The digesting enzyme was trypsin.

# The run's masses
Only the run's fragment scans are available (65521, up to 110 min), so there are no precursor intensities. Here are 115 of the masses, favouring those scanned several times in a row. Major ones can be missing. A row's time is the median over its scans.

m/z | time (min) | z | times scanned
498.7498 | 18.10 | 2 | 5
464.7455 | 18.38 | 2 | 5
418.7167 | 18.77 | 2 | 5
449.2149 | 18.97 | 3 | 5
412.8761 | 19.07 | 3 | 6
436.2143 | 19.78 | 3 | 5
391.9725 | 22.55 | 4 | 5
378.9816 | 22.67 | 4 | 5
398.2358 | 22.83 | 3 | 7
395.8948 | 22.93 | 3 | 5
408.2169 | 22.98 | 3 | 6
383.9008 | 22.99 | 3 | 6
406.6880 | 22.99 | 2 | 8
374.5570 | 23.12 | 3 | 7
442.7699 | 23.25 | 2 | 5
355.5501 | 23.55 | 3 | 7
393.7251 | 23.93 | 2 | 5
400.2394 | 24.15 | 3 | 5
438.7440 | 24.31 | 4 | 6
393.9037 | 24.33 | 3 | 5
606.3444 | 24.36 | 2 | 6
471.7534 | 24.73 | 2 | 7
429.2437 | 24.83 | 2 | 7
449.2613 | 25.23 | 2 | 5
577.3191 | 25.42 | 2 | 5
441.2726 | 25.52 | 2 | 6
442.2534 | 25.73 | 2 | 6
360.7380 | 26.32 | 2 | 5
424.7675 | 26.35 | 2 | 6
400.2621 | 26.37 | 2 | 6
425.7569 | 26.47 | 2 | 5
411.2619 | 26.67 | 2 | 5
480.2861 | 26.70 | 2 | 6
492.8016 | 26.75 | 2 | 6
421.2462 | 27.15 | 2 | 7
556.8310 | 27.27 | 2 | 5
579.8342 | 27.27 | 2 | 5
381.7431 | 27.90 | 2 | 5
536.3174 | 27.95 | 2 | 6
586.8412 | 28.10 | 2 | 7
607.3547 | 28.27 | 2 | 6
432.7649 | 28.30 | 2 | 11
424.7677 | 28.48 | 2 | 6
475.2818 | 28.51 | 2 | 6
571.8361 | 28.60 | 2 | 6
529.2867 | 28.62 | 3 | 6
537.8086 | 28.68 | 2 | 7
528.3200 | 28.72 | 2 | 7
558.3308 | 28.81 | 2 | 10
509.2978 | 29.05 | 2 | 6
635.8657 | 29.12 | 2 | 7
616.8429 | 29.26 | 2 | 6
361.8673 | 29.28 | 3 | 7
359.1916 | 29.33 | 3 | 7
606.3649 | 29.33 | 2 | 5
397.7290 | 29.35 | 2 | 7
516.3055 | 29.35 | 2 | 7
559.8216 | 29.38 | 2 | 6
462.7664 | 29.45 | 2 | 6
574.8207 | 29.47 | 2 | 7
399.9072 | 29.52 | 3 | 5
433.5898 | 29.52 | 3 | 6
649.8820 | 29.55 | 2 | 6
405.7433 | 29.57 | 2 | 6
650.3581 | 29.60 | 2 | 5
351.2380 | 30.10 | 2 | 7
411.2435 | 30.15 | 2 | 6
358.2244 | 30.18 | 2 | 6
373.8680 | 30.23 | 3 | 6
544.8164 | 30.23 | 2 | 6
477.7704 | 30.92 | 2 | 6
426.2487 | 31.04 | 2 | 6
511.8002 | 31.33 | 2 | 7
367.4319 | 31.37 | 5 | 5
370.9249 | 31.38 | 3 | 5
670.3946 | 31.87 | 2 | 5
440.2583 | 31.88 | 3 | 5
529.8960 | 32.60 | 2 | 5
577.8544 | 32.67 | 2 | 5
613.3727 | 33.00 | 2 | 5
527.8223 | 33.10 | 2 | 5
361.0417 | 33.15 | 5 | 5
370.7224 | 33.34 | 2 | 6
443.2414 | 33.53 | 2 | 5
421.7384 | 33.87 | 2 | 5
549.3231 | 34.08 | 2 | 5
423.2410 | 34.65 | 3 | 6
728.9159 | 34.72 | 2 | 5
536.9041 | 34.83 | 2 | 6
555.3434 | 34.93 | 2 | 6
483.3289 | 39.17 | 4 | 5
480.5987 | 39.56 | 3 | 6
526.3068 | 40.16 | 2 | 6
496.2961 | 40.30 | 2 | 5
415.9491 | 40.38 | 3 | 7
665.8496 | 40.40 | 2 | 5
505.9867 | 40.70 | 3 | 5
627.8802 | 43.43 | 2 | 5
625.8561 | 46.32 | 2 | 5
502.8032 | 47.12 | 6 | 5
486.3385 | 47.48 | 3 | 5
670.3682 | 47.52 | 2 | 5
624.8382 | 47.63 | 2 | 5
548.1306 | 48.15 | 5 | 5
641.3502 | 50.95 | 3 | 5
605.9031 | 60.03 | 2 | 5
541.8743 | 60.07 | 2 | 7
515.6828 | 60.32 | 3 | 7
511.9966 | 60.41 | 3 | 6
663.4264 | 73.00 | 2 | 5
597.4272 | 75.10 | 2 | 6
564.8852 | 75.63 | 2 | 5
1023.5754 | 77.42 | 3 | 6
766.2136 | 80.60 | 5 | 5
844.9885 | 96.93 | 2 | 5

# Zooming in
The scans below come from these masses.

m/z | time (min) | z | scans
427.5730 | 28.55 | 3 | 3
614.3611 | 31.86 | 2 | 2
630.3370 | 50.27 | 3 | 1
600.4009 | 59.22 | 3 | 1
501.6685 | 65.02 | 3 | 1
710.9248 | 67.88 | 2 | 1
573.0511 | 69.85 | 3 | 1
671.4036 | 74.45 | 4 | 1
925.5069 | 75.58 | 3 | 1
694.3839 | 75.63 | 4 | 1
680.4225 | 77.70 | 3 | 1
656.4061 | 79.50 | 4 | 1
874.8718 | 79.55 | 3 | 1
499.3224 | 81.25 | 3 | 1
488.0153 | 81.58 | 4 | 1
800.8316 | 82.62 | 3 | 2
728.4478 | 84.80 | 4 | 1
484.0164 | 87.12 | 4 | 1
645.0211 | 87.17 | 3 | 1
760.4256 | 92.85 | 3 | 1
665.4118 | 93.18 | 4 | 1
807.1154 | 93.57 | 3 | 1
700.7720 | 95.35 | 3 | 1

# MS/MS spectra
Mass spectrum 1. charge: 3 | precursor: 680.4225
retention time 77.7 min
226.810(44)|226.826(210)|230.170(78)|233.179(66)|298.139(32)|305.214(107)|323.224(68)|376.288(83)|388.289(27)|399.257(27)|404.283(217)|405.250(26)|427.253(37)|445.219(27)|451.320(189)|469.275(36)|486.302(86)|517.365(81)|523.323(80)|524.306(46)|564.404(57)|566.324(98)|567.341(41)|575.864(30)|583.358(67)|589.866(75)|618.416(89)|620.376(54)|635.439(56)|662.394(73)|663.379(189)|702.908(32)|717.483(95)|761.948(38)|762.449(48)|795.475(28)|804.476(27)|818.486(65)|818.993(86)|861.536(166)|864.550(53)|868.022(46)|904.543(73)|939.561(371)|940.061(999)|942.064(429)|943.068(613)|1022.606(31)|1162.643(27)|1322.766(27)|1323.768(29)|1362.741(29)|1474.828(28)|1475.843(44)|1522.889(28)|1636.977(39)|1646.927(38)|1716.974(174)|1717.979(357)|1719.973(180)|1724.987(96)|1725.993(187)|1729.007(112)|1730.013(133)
Peptide: (+304.21)-VLTVFGTRPEAIK(+304.21) (99%)
Marked peaks:
- int(PEA), 298.139
- intact tag, 305.214
- a1+, 376.288
- b1+, 404.283
- y1+, 451.320
- b2+, 517.365
- y2+, 564.404
- b8++, 589.866
- b3+, 618.416
- y3+, 635.439
- b10++, 702.908
- b4+, 717.483
- y11++, 761.948
- y11++ iso1, 762.449
- y12++, 818.486
- y12++ iso1, 818.993
- y5+, 861.536
- b5+, 864.550
- y9+, 1322.766
- y9+ iso1, 1323.768
- b11+, 1475.843
- y11+, 1522.889

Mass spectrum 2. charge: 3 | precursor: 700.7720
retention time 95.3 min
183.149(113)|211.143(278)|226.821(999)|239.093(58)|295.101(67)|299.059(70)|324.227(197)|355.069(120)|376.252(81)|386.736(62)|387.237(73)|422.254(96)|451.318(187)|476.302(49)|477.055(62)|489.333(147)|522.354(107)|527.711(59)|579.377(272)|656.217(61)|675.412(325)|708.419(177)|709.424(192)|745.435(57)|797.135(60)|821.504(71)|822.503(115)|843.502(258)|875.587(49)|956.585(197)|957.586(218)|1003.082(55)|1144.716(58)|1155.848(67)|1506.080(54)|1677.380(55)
Peptide: (+304.21)-AIWPAIPLLIEGAK(+304.21) (99%)
Marked peaks:
- int(IPL), 324.227
- b1+, 376.252
- y1+, 451.318
- b2+, 489.333
- y2+, 522.354
- y3+, 579.377
- b3+, 675.412
- y4+, 708.419
- y5+, 821.504
- b5+, 843.502
- b6+, 956.585
- b6+ iso1, 957.586
- y8+, 1144.716

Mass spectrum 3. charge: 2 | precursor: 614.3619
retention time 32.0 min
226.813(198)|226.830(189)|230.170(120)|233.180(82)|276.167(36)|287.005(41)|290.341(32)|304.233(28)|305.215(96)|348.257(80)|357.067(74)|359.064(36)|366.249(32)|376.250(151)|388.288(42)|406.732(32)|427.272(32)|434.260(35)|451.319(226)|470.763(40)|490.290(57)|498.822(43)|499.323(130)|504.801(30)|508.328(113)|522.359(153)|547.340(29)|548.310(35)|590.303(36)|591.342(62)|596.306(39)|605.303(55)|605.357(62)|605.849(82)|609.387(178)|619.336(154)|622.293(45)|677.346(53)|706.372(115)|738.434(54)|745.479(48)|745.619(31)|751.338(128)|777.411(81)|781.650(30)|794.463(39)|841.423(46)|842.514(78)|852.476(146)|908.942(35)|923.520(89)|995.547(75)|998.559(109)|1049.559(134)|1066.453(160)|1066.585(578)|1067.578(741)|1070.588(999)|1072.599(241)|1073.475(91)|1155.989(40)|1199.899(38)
Peptide: (+304.21)-ADGASAK(+304.21) (60%)
Marked peaks:
- intact tag, 305.215
- a1+, 348.257
- b1+, 376.250
- y1+, 451.319
- y2+, 522.359
- b3+, 548.310
- a4+, 591.342
- prec-H2O++, 605.357
- prec-NH3++, 605.849
- y3+, 609.387
- b4+, 619.336
- b5+, 706.372
- b6+, 777.411
- y6+, 852.476

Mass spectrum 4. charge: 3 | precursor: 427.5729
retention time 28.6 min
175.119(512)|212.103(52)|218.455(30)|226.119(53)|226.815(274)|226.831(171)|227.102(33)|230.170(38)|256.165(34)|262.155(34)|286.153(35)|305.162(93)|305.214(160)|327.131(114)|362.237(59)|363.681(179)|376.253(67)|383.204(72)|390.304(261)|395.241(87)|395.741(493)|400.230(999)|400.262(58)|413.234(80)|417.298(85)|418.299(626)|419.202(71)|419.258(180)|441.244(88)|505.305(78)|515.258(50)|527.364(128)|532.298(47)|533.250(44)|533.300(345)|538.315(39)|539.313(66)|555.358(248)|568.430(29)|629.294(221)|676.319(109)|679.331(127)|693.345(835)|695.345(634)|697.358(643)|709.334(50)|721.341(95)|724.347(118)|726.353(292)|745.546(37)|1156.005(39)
Peptide: (+304.21)-IHPNDPQR (95%)
Marked peaks:
- y1+, 175.119
- int(PN), 212.103
- int(PQ), 226.119
- y2-NH3+, 286.153
- intact tag, 305.214
- int(PND), 327.131
- y6++, 363.681
- y3-NH3+, 383.204
- a1+, 390.304
- y3+, 400.230
- b1+, 418.299
- b5++, 441.244
- y4+, 515.258
- a2+, 527.364
- b2+, 555.358
- y5+, 629.294
- y6+, 726.353

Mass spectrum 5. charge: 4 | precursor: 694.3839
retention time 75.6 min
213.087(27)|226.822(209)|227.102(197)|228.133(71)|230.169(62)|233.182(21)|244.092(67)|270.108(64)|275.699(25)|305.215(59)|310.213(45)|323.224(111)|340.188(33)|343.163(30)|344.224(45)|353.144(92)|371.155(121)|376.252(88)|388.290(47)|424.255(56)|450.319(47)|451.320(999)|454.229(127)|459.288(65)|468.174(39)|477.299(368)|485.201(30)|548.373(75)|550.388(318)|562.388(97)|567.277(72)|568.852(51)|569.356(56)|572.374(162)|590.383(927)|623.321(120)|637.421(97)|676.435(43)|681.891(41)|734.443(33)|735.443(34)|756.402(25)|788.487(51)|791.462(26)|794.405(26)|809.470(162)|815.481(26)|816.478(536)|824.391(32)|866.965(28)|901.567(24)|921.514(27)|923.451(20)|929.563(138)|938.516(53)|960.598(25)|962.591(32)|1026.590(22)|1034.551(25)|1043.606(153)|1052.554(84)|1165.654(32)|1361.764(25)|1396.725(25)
Peptide: (+304.21)-ATIPEINPDGTPVLNEDGSVK(+304.21) (99%)
Marked peaks:
- int(PD), 213.087
- int(PE), 227.102
- int(IN), 228.133
- int(NE), 244.092
- int(PDG), 270.108
- y2++, 275.699
- intact tag, 305.215
- int(PVL), 310.213
- int(IPE), 340.188
- int(PDGT), 371.155
- b1+, 376.252
- int(PVLN), 424.255
- y1+, 451.320
- int(PEIN), 454.229
- b2-H2O+, 459.288
- b2+, 477.299
- y2+, 550.388
- a3+, 562.388
- int(PDGTPV), 567.277
- b3-H2O+, 572.374
- b3+, 590.383
- y3+, 637.421
- y4-H2O+, 676.435
- a5+, 788.487
- y5-H2O+, 791.462
- y5+, 809.470
- b5+, 816.478
- a6+, 901.567
- b6+, 929.563
- y6+, 938.516
- y7-H2O+, 1034.551
- b7+, 1043.606
- y7+, 1052.554
- y10+, 1361.764
- b11-NH3+, 1396.725

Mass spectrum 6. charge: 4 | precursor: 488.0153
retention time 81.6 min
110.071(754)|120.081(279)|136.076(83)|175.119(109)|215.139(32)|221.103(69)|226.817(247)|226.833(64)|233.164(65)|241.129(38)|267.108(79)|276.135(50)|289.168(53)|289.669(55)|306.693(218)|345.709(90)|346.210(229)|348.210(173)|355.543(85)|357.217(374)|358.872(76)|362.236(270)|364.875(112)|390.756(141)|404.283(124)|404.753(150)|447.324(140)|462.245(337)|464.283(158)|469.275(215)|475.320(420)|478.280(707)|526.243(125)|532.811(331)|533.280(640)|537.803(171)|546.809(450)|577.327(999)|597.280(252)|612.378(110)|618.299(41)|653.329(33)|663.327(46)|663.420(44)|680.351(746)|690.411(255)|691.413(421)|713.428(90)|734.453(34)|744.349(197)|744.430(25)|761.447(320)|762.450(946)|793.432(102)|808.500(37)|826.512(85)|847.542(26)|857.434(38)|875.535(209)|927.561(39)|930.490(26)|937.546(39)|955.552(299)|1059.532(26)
Peptide: (+304.21)-GIHTLEHLFAGFM(+15.99)R (99%)
Marked peaks:
- Imm-H, 110.071
- Imm-F, 120.081
- y1+, 175.119
- int(TL), 215.139
- int(EH), 267.108
- int(FAG), 276.135
- b3++, 306.693
- b4-H2O++, 348.210
- b4++, 357.217
- b1+, 362.236
- b7+++, 364.875
- b5-H2O++, 404.753
- a2+, 447.324
- y4-CH4SO+, 462.245
- b6-H2O++, 469.275
- b2+, 475.320
- b6++, 478.280
- y4+, 526.243
- y5-CH4SO+, 533.280
- b7-H2O++, 537.803
- b7++, 546.809
- y5+, 597.280
- b3+, 612.378
- y6-CH4SO+, 680.351
- b4+, 713.428
- y6+, 744.349
- y7-CH4SO+, 793.432
- b5-H2O+, 808.500
- b5+, 826.512
- y7+, 857.434
- a6+, 927.561
- y8-CH4SO+, 930.490
- b6-H2O+, 937.546
- b6+, 955.552
- y9-CH4SO+, 1059.532

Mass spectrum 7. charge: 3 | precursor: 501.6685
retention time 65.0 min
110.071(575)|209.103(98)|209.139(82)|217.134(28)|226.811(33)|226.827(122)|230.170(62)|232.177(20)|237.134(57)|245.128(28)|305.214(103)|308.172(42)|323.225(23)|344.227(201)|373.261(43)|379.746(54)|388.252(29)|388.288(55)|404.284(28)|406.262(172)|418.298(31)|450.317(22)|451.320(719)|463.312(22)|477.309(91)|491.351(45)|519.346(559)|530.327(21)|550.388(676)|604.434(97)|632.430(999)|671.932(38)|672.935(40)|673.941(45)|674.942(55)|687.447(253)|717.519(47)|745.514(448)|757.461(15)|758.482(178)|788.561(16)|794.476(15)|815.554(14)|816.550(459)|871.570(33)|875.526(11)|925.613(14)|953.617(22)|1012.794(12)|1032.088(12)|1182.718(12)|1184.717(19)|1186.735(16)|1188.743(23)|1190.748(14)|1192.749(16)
Peptide: (+304.21)-TLLIAHVK(+304.21) (99%)
Marked peaks:
- Imm-H, 110.071
- int(AH), 209.103
- int(HV-CO), 209.139
- int(HV), 237.134
- intact tag, 305.214
- int(AHV), 308.172
- y3++, 344.227
- y4++, 379.746
- b1+, 406.262
- y1+, 451.320
- b6++, 477.309
- a2+, 491.351
- b2+, 519.346
- y2+, 550.388
- a3+, 604.434
- b3+, 632.430
- y3+, 687.447
- a4+, 717.519
- b4+, 745.514
- y4+, 758.482
- a5+, 788.561
- b5+, 816.550
- y5+, 871.570
- a6+, 925.613
- b6+, 953.617

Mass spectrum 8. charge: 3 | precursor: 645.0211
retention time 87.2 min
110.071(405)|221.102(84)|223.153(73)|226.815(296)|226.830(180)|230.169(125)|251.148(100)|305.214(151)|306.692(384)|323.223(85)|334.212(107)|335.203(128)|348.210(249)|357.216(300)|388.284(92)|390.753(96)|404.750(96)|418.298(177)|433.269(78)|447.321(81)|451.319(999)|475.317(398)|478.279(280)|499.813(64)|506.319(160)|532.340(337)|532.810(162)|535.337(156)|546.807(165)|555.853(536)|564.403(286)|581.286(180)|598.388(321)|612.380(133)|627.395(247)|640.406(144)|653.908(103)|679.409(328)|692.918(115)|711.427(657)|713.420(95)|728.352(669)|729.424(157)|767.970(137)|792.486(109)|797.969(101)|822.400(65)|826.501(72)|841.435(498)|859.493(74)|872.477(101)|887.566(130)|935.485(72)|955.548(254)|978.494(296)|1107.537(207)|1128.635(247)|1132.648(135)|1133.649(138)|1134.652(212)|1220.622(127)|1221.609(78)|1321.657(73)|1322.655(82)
Against scan 6, this peptide measures about 15.99 Da lighter. Recurring here: scan 6's b3+, b3++, b4+, b4++, b5+, b6+, b6++ and b7++. Shifted by that mass: scan 6's y5+ to 581.286, y6+ to 728.352, y7+ to 841.435.
Peptide: (+304.21)-GIHTLEHLFAGFMR (98%)
Marked peaks:
- Imm-H, 110.071
- intact tag, 305.214
- b3++, 306.692
- b4-H2O++, 348.210
- b4++, 357.216
- b5-H2O++, 404.750
- a2+, 447.321
- b2+, 475.317
- b6++, 478.279
- b7++, 546.807
- y5+, 581.286
- b3+, 612.380
- b4+, 713.420
- y6+, 728.352
- b5+, 826.501
- y7+, 841.435
- b6+, 955.548
- y8+, 978.494
- y9+, 1107.537
- y10+, 1220.622
- y11+, 1321.657
- y11+ iso1, 1322.655

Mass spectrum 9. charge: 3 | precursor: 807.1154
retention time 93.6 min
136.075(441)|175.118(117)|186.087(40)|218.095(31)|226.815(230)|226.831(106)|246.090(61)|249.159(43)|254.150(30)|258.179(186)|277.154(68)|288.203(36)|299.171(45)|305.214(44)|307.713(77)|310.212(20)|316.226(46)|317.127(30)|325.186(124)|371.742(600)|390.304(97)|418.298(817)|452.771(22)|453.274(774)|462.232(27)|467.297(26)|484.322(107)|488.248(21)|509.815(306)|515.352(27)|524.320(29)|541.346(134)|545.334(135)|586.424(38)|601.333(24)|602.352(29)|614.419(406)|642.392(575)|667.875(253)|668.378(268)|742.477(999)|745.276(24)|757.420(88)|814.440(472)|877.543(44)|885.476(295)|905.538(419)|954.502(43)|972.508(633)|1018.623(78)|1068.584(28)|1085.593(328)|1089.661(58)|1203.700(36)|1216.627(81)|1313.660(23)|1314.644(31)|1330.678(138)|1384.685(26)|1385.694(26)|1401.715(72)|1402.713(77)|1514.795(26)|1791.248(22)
Peptide: (+304.21)-IPVQYLANMLSAGDTGPVLR (99%)
Marked peaks:
- Imm-Y, 136.075
- y1+, 175.118
- int(AN), 186.087
- int(NM-CO), 218.095
- int(NM), 246.090
- int(YL-CO), 249.159
- int(GPV), 254.150
- int(YL), 277.154
- y2+, 288.203
- int(LAN), 299.171
- intact tag, 305.214
- int(PVL), 310.212
- int(ANM), 317.127
- int(PVQ), 325.186
- a1+, 390.304
- b1+, 418.298
- int(YLAN), 462.232
- y4-NH3+, 467.297
- y4+, 484.322
- int(PVQY), 488.248
- b2+, 515.352
- y5-NH3+, 524.320
- y5+, 541.346
- a3+, 586.424
- int(PVQYL), 601.333
- b3+, 614.419
- y6+, 642.392
- b4+, 742.477
- y7+, 757.420
- y8+, 814.440
- a5+, 877.543
- y9+, 885.476
- b5+, 905.538
- y10-H2O+, 954.502
- y10+, 972.508
- b6+, 1018.623
- y11+, 1085.593
- b7+, 1089.661
- b8+, 1203.700
- y12+, 1216.627
- y13-NH3+, 1313.660
- y13+, 1330.678
- y14-NH3+, 1384.685
- y14-NH3+ iso1, 1385.694
- y14+, 1401.715
- y14+ iso1, 1402.713
- y15+, 1514.795

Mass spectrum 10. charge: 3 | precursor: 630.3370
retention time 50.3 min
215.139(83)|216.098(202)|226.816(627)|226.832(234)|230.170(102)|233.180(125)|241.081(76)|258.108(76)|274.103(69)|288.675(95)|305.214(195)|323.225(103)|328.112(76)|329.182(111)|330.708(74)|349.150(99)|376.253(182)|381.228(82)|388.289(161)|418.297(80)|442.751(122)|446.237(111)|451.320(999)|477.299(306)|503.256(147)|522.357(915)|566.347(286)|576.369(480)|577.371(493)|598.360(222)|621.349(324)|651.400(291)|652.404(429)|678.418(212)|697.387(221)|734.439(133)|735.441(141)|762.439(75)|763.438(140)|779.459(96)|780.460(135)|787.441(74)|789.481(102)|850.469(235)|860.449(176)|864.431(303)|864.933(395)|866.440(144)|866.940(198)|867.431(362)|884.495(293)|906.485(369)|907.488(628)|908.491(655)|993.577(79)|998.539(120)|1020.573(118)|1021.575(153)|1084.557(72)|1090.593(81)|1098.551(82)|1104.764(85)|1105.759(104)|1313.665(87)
Peptide: (+304.21)-RDWENPGVTQLNR (30%)
Marked peaks:
- b2++, 288.675
- intact tag, 305.214
- y8++, 442.751
- b4++, 446.237
- b5++, 503.256
- y7+, 787.441
- y8+, 884.495
- y9+, 998.539
- b6-H2O+, 1084.557
- y11+, 1313.665
Probable second peptide in the scan: (+304.21)-ATVTGDGLSQEAK(+304.21)/3 at m/z 629.02, with y1+ 451.320, b2+ 477.299, y2+ 522.357, b3+ 576.369, y3+ 651.400, b5+ 734.439, y4+ 779.459, b7+ 906.485

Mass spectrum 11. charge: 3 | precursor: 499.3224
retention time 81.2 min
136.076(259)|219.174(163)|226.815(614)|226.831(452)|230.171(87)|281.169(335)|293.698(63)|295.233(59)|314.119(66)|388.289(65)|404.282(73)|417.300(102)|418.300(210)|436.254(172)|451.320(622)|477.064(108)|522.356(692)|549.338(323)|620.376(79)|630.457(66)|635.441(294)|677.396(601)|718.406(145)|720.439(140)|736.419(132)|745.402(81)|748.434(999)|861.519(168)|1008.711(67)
Peptide: (+304.21)-MLAGAILAK(+304.21) (99%)
Marked peaks:
- b1+, 436.254
- y1+, 451.320
- y2+, 522.356
- b2+, 549.338
- b3+, 620.376
- y3+, 635.441
- b4+, 677.396
- a5+, 720.439
- b5+, 748.434
- b6+, 861.519

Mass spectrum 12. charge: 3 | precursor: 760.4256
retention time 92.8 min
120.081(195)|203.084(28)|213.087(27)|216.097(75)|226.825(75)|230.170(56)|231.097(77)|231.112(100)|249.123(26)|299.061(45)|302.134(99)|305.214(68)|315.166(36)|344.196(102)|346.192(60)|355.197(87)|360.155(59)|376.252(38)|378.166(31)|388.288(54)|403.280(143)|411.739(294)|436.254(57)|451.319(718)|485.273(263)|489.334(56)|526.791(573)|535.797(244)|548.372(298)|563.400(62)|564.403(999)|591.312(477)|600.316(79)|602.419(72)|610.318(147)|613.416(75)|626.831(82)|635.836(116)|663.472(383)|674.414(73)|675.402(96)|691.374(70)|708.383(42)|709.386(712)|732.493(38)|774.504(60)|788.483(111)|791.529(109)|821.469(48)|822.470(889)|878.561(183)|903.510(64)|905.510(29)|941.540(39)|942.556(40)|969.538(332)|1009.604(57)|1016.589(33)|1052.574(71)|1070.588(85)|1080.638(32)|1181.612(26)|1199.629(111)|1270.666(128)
Peptide: (+304.21)-MSSVLFTEAMSQVLK(+304.21) (99%)
Marked peaks:
- Imm-F, 120.081
- int(AM), 203.084
- int(TE-H2O), 213.087
- int(SQ), 216.097
- int(TE), 231.097
- int(FT-H2O), 231.112
- int(FT), 249.123
- int(TEA), 302.134
- intact tag, 305.214
- int(SQV), 315.166
- int(FTE-H2O), 360.155
- int(FTE), 378.166
- b1+, 436.254
- y1+, 451.319
- y2+, 564.403
- b3+, 610.318
- y3+, 663.472
- b4-H2O+, 691.374
- b4+, 709.386
- y4-NH3+, 774.504
- y4+, 791.529
- b5+, 822.470
- y5+, 878.561
- a6+, 941.540
- b6+, 969.538
- y6+, 1009.604
- b7-H2O+, 1052.574
- b7+, 1070.588
- y7+, 1080.638
- b8-H2O+, 1181.612
- b8+, 1199.629
- b9+, 1270.666

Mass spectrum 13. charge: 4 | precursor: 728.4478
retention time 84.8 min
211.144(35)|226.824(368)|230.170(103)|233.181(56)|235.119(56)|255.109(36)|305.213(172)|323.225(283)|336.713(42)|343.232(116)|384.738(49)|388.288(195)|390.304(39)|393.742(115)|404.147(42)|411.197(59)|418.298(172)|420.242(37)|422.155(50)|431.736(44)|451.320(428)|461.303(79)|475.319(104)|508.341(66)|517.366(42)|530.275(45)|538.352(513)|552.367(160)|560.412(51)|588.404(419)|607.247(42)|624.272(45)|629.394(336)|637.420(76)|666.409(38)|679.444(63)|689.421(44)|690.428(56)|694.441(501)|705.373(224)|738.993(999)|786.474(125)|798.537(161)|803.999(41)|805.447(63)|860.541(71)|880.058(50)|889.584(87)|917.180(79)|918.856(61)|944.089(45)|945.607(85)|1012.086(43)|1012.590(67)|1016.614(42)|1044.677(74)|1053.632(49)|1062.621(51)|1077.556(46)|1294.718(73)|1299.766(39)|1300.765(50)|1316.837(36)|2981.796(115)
Peptide: (+304.21)-LGLPLFVK(+304.21)PANQGSSVGVSK(+304.21) (99%)
Marked peaks:
- int(LP), 211.144
- intact tag, 305.213
- a1+, 390.304
- int(PANQ), 411.197
- b1+, 418.298
- y1+, 451.320
- b2+, 475.319
- y2+, 538.352
- a3+, 560.412
- b3+, 588.404
- y3+, 637.420
- int(FVK(+304.21)), 679.444
- y4+, 694.441
- b8++, 738.993
- b5+, 798.537
- b11++, 880.058
- int(PLFVK(+304.21)), 889.584
- b12++, 944.089
- b6+, 945.607
- b7+, 1044.677

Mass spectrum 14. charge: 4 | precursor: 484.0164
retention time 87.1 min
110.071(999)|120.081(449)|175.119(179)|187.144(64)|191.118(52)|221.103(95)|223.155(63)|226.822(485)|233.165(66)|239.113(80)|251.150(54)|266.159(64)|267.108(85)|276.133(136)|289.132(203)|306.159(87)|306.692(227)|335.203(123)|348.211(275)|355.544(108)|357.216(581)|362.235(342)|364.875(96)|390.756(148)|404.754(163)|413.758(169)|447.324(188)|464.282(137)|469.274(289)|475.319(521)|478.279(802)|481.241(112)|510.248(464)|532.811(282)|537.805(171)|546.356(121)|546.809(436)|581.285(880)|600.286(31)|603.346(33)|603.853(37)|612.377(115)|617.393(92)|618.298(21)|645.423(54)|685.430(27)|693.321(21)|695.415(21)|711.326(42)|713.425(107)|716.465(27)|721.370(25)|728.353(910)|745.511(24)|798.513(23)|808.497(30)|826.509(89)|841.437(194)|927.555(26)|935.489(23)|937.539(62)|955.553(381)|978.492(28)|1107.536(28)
The same neutral mass as scan 8, at another charge and at about the same time. Recurring here: that scan's b6+, b6++, b7++, y5+, y6+, y7+, y8+ and y9+.
Peptide: (+304.21)-GIHTLEHLFAGFMR (99%)
Marked peaks:
- Imm-H, 110.071
- Imm-F, 120.081
- y1+, 175.119
- int(HT-H2O), 221.103
- int(IH-CO), 223.155
- int(HT), 239.113
- int(IH), 251.150
- int(EH), 267.108
- int(FAG), 276.133
- y2-NH3+, 289.132
- y2+, 306.159
- b3++, 306.692
- b4-H2O++, 348.211
- b4++, 357.216
- b1+, 362.235
- b7+++, 364.875
- b5-H2O++, 404.754
- b5++, 413.758
- a2+, 447.324
- b6-H2O++, 469.274
- b2+, 475.319
- b6++, 478.279
- y8-NH3++, 481.241
- y4+, 510.248
- b7-H2O++, 537.805
- b7++, 546.809
- y5+, 581.285
- b8++, 603.346
- b8++ iso1, 603.853
- b3+, 612.377
- a4+, 685.430
- b4-H2O+, 695.415
- y6-NH3+, 711.326
- b4+, 713.425
- y6+, 728.353
- a5+, 798.513
- b5-H2O+, 808.497
- b5+, 826.509
- y7+, 841.437
- a6+, 927.555
- b6-H2O+, 937.539
- b6+, 955.553
- y8+, 978.492
- y9+, 1107.536

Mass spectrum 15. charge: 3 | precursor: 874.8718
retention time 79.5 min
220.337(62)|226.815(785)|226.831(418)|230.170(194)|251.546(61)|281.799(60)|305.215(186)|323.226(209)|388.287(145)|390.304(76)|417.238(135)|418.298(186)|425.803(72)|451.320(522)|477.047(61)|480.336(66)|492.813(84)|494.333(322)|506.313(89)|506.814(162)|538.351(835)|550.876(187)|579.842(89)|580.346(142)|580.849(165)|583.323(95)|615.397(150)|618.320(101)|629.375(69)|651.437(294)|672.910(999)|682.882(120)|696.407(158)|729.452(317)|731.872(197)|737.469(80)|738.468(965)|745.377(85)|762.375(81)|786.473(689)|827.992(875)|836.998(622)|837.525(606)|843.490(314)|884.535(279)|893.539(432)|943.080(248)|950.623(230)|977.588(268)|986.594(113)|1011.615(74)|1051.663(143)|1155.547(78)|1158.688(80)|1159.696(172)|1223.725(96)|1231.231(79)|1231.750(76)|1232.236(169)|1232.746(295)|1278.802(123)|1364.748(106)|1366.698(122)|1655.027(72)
Peptide: (+304.21)-IK(+304.21)HLEDLNTLVSLSK(+304.21) (99%)
Marked peaks:
- intact tag, 305.215
- a1+, 390.304
- b1+, 418.298
- b2++, 425.803
- y1+, 451.320
- b3++, 494.333
- y2+, 538.351
- b4++, 550.876
- b5++, 615.397
- y3+, 651.437
- b6++, 672.910
- b7++, 729.452
- y4+, 738.468
- b8++, 786.473
- b9-H2O++, 827.992
- b9++, 836.998
- b10-H2O++, 884.535
- b10++, 893.539
- b11++, 943.080
- y6+, 950.623
- b12-H2O++, 977.588
- b12++, 986.594
- y7+, 1051.663
- y9+, 1278.802

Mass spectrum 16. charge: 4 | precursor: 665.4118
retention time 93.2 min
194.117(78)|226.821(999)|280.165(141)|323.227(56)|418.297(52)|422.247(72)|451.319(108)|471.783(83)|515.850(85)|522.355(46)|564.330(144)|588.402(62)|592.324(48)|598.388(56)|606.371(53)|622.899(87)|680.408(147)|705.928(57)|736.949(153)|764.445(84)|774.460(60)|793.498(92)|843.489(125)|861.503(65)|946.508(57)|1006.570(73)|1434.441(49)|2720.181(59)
Peptide: (+304.21)-TGTPLSVLIIDVDK(+304.21)FK(+304.21) (99%)
Marked peaks:
- y1+, 451.319
- y3++, 515.850
- b3+, 564.330
- y2+, 598.388
- y5++, 622.899
- y6++, 680.408
- y7++, 736.949
- b5+, 774.460
- y8++, 793.498
- b6-H2O+, 843.489
- b6+, 861.503

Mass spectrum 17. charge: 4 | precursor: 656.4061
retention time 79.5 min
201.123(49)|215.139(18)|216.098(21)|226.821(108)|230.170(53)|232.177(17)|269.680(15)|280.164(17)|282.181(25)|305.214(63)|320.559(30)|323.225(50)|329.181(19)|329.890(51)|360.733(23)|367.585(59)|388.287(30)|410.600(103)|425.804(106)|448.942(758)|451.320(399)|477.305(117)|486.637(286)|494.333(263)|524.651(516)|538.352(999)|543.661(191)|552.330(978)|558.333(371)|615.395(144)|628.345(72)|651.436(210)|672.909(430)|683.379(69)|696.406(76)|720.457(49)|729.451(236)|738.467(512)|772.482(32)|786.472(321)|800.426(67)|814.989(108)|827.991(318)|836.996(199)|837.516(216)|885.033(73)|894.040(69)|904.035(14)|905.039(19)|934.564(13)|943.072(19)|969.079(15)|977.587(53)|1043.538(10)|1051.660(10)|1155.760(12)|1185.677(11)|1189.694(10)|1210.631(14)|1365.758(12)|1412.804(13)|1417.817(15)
The same neutral mass as scan 15, in a different charge state and at about the same time. Shared peaks include that scan's b8++, b9++, b11++, y1+, y2+, y3+, y4+ and y7+.
Peptide: (+304.21)-IK(+304.21)HLEDLNTLVSLSK(+304.21) (99%)
Marked peaks:
- int(SL), 201.123
- int(TL), 215.139
- int(NT), 216.098
- y2++, 269.680
- intact tag, 305.214
- int(LNT), 329.181
- b3+++, 329.890
- y4-H2O++, 360.733
- b4+++, 367.585
- b5+++, 410.600
- b2++, 425.804
- b6+++, 448.942
- y1+, 451.320
- b7+++, 486.637
- b3++, 494.333
- b8+++, 524.651
- y2+, 538.352
- b9+++, 558.333
- b5++, 615.395
- y3+, 651.436
- b6++, 672.909
- y4-H2O+, 720.457
- b7++, 729.451
- y4+, 738.467
- b8++, 786.472
- b9-H2O++, 827.991
- b9++, 836.996
- b10-NH3++, 885.033
- b11-NH3++, 934.564
- b11++, 943.072
- b12-H2O++, 977.587
- y7+, 1051.660

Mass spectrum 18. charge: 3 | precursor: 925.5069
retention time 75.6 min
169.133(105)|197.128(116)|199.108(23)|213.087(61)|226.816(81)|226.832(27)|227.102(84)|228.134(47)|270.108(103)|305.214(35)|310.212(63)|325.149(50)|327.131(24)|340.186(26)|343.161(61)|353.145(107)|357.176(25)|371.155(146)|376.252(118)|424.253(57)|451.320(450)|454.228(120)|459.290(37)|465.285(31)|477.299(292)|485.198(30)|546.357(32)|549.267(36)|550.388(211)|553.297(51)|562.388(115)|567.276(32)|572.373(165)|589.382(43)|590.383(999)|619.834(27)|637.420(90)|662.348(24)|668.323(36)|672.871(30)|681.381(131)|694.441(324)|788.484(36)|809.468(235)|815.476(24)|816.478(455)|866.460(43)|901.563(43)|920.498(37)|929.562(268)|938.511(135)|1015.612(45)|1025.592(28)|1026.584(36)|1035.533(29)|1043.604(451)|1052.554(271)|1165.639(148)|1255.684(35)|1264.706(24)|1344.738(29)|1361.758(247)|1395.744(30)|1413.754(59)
Same neutral mass as scan 5, in a different charge state and at about the same time. Shared peaks include scan 5's b7+, y1+, y2+, y3+, y5+, y6+, y7+ and y10+.
Peptide: (+304.21)-ATIPEINPDGTPVLNEDGSVK(+304.21) (99%)
Marked peaks:
- int(PV-CO), 169.133
- int(PV), 197.128
- int(TP), 199.108
- int(PD), 213.087
- int(PE), 227.102
- int(IN), 228.134
- int(PDG), 270.108
- intact tag, 305.214
- y3-H2O++, 310.212
- int(NPD), 327.131
- int(IPE), 340.186
- int(EIN), 357.176
- int(PDGT), 371.155
- b1+, 376.252
- int(PVLN), 424.253
- y1+, 451.320
- int(PEIN), 454.228
- b2-H2O+, 459.290
- b2+, 477.299
- y2+, 550.388
- int(PVLNE), 553.297
- a3+, 562.388
- int(PDGTPV), 567.276
- b3-H2O+, 572.373
- b3+, 590.383
- y3+, 637.420
- int(PVLNED), 668.323
- y10-NH3++, 672.871
- y10++, 681.381
- y4+, 694.441
- a5+, 788.484
- y5+, 809.468
- b5+, 816.478
- y14++, 866.460
- a6+, 901.563
- y6-H2O+, 920.498
- b6+, 929.562
- y6+, 938.511
- a7+, 1015.612
- b7-H2O+, 1025.592
- b7-NH3+, 1026.584
- y7-NH3+, 1035.533
- b7+, 1043.604
- y7+, 1052.554
- y8+, 1165.639
- b9+, 1255.684
- y9+, 1264.706
- y10-NH3+, 1344.738
- y10+, 1361.758
- b11-H2O+, 1395.744
- b11+, 1413.754

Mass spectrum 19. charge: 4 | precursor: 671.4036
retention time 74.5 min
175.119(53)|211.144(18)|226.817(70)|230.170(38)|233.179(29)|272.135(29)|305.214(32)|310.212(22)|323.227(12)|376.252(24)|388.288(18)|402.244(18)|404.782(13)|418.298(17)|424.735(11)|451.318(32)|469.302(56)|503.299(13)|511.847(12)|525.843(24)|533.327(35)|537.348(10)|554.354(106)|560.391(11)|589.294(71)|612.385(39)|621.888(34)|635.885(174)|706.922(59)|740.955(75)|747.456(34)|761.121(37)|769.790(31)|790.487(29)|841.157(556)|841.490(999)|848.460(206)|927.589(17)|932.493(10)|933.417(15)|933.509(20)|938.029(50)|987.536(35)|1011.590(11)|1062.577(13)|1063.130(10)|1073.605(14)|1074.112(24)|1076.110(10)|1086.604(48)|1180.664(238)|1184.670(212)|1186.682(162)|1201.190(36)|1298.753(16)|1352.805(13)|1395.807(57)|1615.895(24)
Peptide: (+304.21)-AK(+304.21)EIGYPLVVRPSYVLGGR (99%)
Marked peaks:
- y1+, 175.119
- y3-NH3+, 272.135
- intact tag, 305.214
- int(PLV), 310.212
- b1+, 376.252
- y4+, 402.244
- b2++, 404.782
- y8++, 424.735
- b3++, 469.302
- b4++, 525.843
- b5++, 554.354
- b11+++, 612.385
- b6++, 635.885
- y13++, 706.922
- b8++, 740.955
- b15+++, 761.121
- y18+++, 769.790
- b9++, 790.487
- y8+, 848.460
- y17++, 938.029
- y9-NH3+, 987.536
- y10-NH3+, 1086.604
- y12-NH3+, 1298.753
- y13-NH3+, 1395.807
- y15-NH3+, 1615.895

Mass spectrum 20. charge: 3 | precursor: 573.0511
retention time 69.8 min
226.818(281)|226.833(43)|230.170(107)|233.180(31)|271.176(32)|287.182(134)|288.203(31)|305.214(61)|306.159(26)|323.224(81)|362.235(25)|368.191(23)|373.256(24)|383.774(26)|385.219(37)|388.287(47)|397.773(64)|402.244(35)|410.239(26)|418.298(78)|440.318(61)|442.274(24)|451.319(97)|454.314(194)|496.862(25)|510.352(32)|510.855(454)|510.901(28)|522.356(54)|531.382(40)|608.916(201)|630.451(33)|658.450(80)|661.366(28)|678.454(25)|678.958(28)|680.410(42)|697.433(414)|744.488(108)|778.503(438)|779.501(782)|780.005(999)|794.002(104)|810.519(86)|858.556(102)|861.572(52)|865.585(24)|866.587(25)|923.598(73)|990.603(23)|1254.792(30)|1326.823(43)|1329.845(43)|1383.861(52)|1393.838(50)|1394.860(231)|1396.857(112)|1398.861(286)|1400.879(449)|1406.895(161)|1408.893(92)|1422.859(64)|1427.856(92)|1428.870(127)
Peptide: (+304.21)-GK(+304.21)IIPVVNLR (99%)
Marked peaks:
- y2-NH3+, 271.176
- y2+, 288.203
- intact tag, 305.214
- b1+, 362.235
- y3-NH3+, 385.219
- b2++, 397.773
- y3+, 402.244
- int(PVVN), 410.239
- b3++, 454.314
- b4++, 510.855
- b6++, 608.916
- b7++, 658.450
- y9++, 678.454
- y9++ iso1, 678.958
- y6-NH3+, 680.410
- y6+, 697.433
- y7+, 810.519
- y8+, 923.598

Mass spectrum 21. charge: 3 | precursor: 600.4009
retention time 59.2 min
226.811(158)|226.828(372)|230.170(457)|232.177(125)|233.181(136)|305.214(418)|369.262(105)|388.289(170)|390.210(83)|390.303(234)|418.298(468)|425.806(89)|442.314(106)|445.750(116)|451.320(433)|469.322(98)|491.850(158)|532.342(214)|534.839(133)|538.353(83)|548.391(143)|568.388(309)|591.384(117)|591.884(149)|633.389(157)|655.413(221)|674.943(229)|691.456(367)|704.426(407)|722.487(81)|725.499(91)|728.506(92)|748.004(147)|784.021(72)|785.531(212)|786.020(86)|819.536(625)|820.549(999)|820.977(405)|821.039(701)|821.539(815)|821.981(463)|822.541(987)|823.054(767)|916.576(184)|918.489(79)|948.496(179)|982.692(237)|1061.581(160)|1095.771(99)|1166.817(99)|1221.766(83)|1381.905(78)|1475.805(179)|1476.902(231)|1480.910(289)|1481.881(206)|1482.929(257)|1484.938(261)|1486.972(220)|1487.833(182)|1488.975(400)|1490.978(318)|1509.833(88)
Peptide: (+304.21)-INTAIVK(+304.21)K(+304.21) (99%)
Marked peaks:
- intact tag, 305.214
- a1+, 390.303
- b1+, 418.298
- y2++, 442.314
- y1+, 451.320
- y3++, 491.850
- b2+, 532.342
- y4++, 548.391
- b3+, 633.389
- b7++, 674.943
- y7++, 691.456
- b4+, 704.426
- b6+, 916.576
- y3+, 982.692
- y4+, 1095.771
- y5+, 1166.817
- y7+, 1381.905

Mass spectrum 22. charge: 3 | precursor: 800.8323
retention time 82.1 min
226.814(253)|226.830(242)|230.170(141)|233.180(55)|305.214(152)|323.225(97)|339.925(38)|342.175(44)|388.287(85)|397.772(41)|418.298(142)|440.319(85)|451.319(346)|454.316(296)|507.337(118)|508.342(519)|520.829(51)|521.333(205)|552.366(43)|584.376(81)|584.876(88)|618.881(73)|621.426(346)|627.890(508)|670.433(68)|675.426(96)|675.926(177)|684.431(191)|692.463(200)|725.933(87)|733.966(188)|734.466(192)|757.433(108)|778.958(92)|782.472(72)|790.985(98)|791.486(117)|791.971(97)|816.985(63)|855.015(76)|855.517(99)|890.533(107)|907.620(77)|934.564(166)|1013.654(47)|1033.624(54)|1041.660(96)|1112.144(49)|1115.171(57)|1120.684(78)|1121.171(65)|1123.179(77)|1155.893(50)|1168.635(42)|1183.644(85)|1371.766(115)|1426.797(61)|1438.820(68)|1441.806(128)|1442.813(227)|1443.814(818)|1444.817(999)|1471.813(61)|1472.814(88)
Peptide: (+304.21)-K(+304.21)GLPYSIVNQALGK(+304.21) (99%)
Marked peaks:
- intact tag, 305.214
- int(VNQ), 342.175
- b2++, 397.772
- y1+, 451.319
- b3++, 454.316
- y2+, 508.342
- b5++, 584.376
- b5++ iso1, 584.876
- b6-H2O++, 618.881
- y3+, 621.426
- b6++, 627.890
- b7-NH3++, 675.926
- b7++, 684.431
- y4+, 692.463
- b8++, 733.966
- b8++ iso1, 734.466
- b9-NH3++, 782.472
- b9++, 790.985
- b9++ iso1, 791.486
- b10++, 855.015
- b10++ iso1, 855.517
- b11++, 890.533
- b3+, 907.620
- y6+, 934.564
- y7+, 1033.624

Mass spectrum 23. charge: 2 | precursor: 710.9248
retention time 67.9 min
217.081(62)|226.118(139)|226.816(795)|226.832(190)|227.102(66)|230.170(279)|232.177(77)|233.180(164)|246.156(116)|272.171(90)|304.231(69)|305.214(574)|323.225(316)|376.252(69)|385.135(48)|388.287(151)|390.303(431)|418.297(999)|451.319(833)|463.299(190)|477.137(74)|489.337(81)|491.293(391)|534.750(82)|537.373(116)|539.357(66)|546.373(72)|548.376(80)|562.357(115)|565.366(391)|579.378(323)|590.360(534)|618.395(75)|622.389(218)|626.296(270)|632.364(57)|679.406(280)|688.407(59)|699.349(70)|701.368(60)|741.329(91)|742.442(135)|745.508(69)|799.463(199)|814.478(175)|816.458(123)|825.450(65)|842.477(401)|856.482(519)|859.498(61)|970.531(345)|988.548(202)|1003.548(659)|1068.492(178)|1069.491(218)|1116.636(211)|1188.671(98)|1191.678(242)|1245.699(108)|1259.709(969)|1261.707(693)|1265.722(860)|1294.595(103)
Peptide: (+304.21)-LFGGYQK(+304.21) (99%)
Marked peaks:
- intact tag, 305.214
- a1+, 390.303
- b1+, 418.297
- y1+, 451.319
- a2+, 537.373
- y2-NH3+, 562.357
- b2+, 565.366
- y2+, 579.378
- b3+, 622.389
- b4+, 679.406
- y3+, 742.442
- y4+, 799.463
- a5+, 814.478
- b5+, 842.477
- y5+, 856.482
- b6+, 970.531
- y6+, 1003.548

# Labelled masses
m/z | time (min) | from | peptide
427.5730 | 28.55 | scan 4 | (+304.21)-IHPNDPQR
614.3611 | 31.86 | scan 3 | (+304.21)-ADGASAK(+304.21) (uncertain)
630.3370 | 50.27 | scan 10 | (+304.21)-RDWENPGVTQLNR (only a guess)
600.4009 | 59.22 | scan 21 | (+304.21)-INTAIVK(+304.21)K(+304.21)
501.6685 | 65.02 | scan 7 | (+304.21)-TLLIAHVK(+304.21)
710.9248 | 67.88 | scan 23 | (+304.21)-LFGGYQK(+304.21)
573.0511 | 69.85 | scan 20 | (+304.21)-GK(+304.21)IIPVVNLR
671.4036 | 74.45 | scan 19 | (+304.21)-AK(+304.21)EIGYPLVVRPSYVLGGR
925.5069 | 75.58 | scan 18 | (+304.21)-ATIPEINPDGTPVLNEDGSVK(+304.21)
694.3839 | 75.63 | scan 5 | (+304.21)-ATIPEINPDGTPVLNEDGSVK(+304.21)
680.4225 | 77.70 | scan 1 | (+304.21)-VLTVFGTRPEAIK(+304.21)
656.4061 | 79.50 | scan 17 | (+304.21)-IK(+304.21)HLEDLNTLVSLSK(+304.21)
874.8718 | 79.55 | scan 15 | (+304.21)-IK(+304.21)HLEDLNTLVSLSK(+304.21)
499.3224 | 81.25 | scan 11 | (+304.21)-MLAGAILAK(+304.21)
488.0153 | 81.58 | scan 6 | (+304.21)-GIHTLEHLFAGFM(+15.99)R
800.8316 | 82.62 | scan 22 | (+304.21)-K(+304.21)GLPYSIVNQALGK(+304.21)
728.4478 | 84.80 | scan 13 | (+304.21)-LGLPLFVK(+304.21)PANQGSSVGVSK(+304.21)
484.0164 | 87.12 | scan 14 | (+304.21)-GIHTLEHLFAGFMR
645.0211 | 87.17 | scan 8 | (+304.21)-GIHTLEHLFAGFMR
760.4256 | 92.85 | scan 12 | (+304.21)-MSSVLFTEAMSQVLK(+304.21)
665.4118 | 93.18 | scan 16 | (+304.21)-TGTPLSVLIIDVDK(+304.21)FK(+304.21)
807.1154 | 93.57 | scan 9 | (+304.21)-IPVQYLANMLSAGDTGPVLR
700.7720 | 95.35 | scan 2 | (+304.21)-AIWPAIPLLIEGAK(+304.21)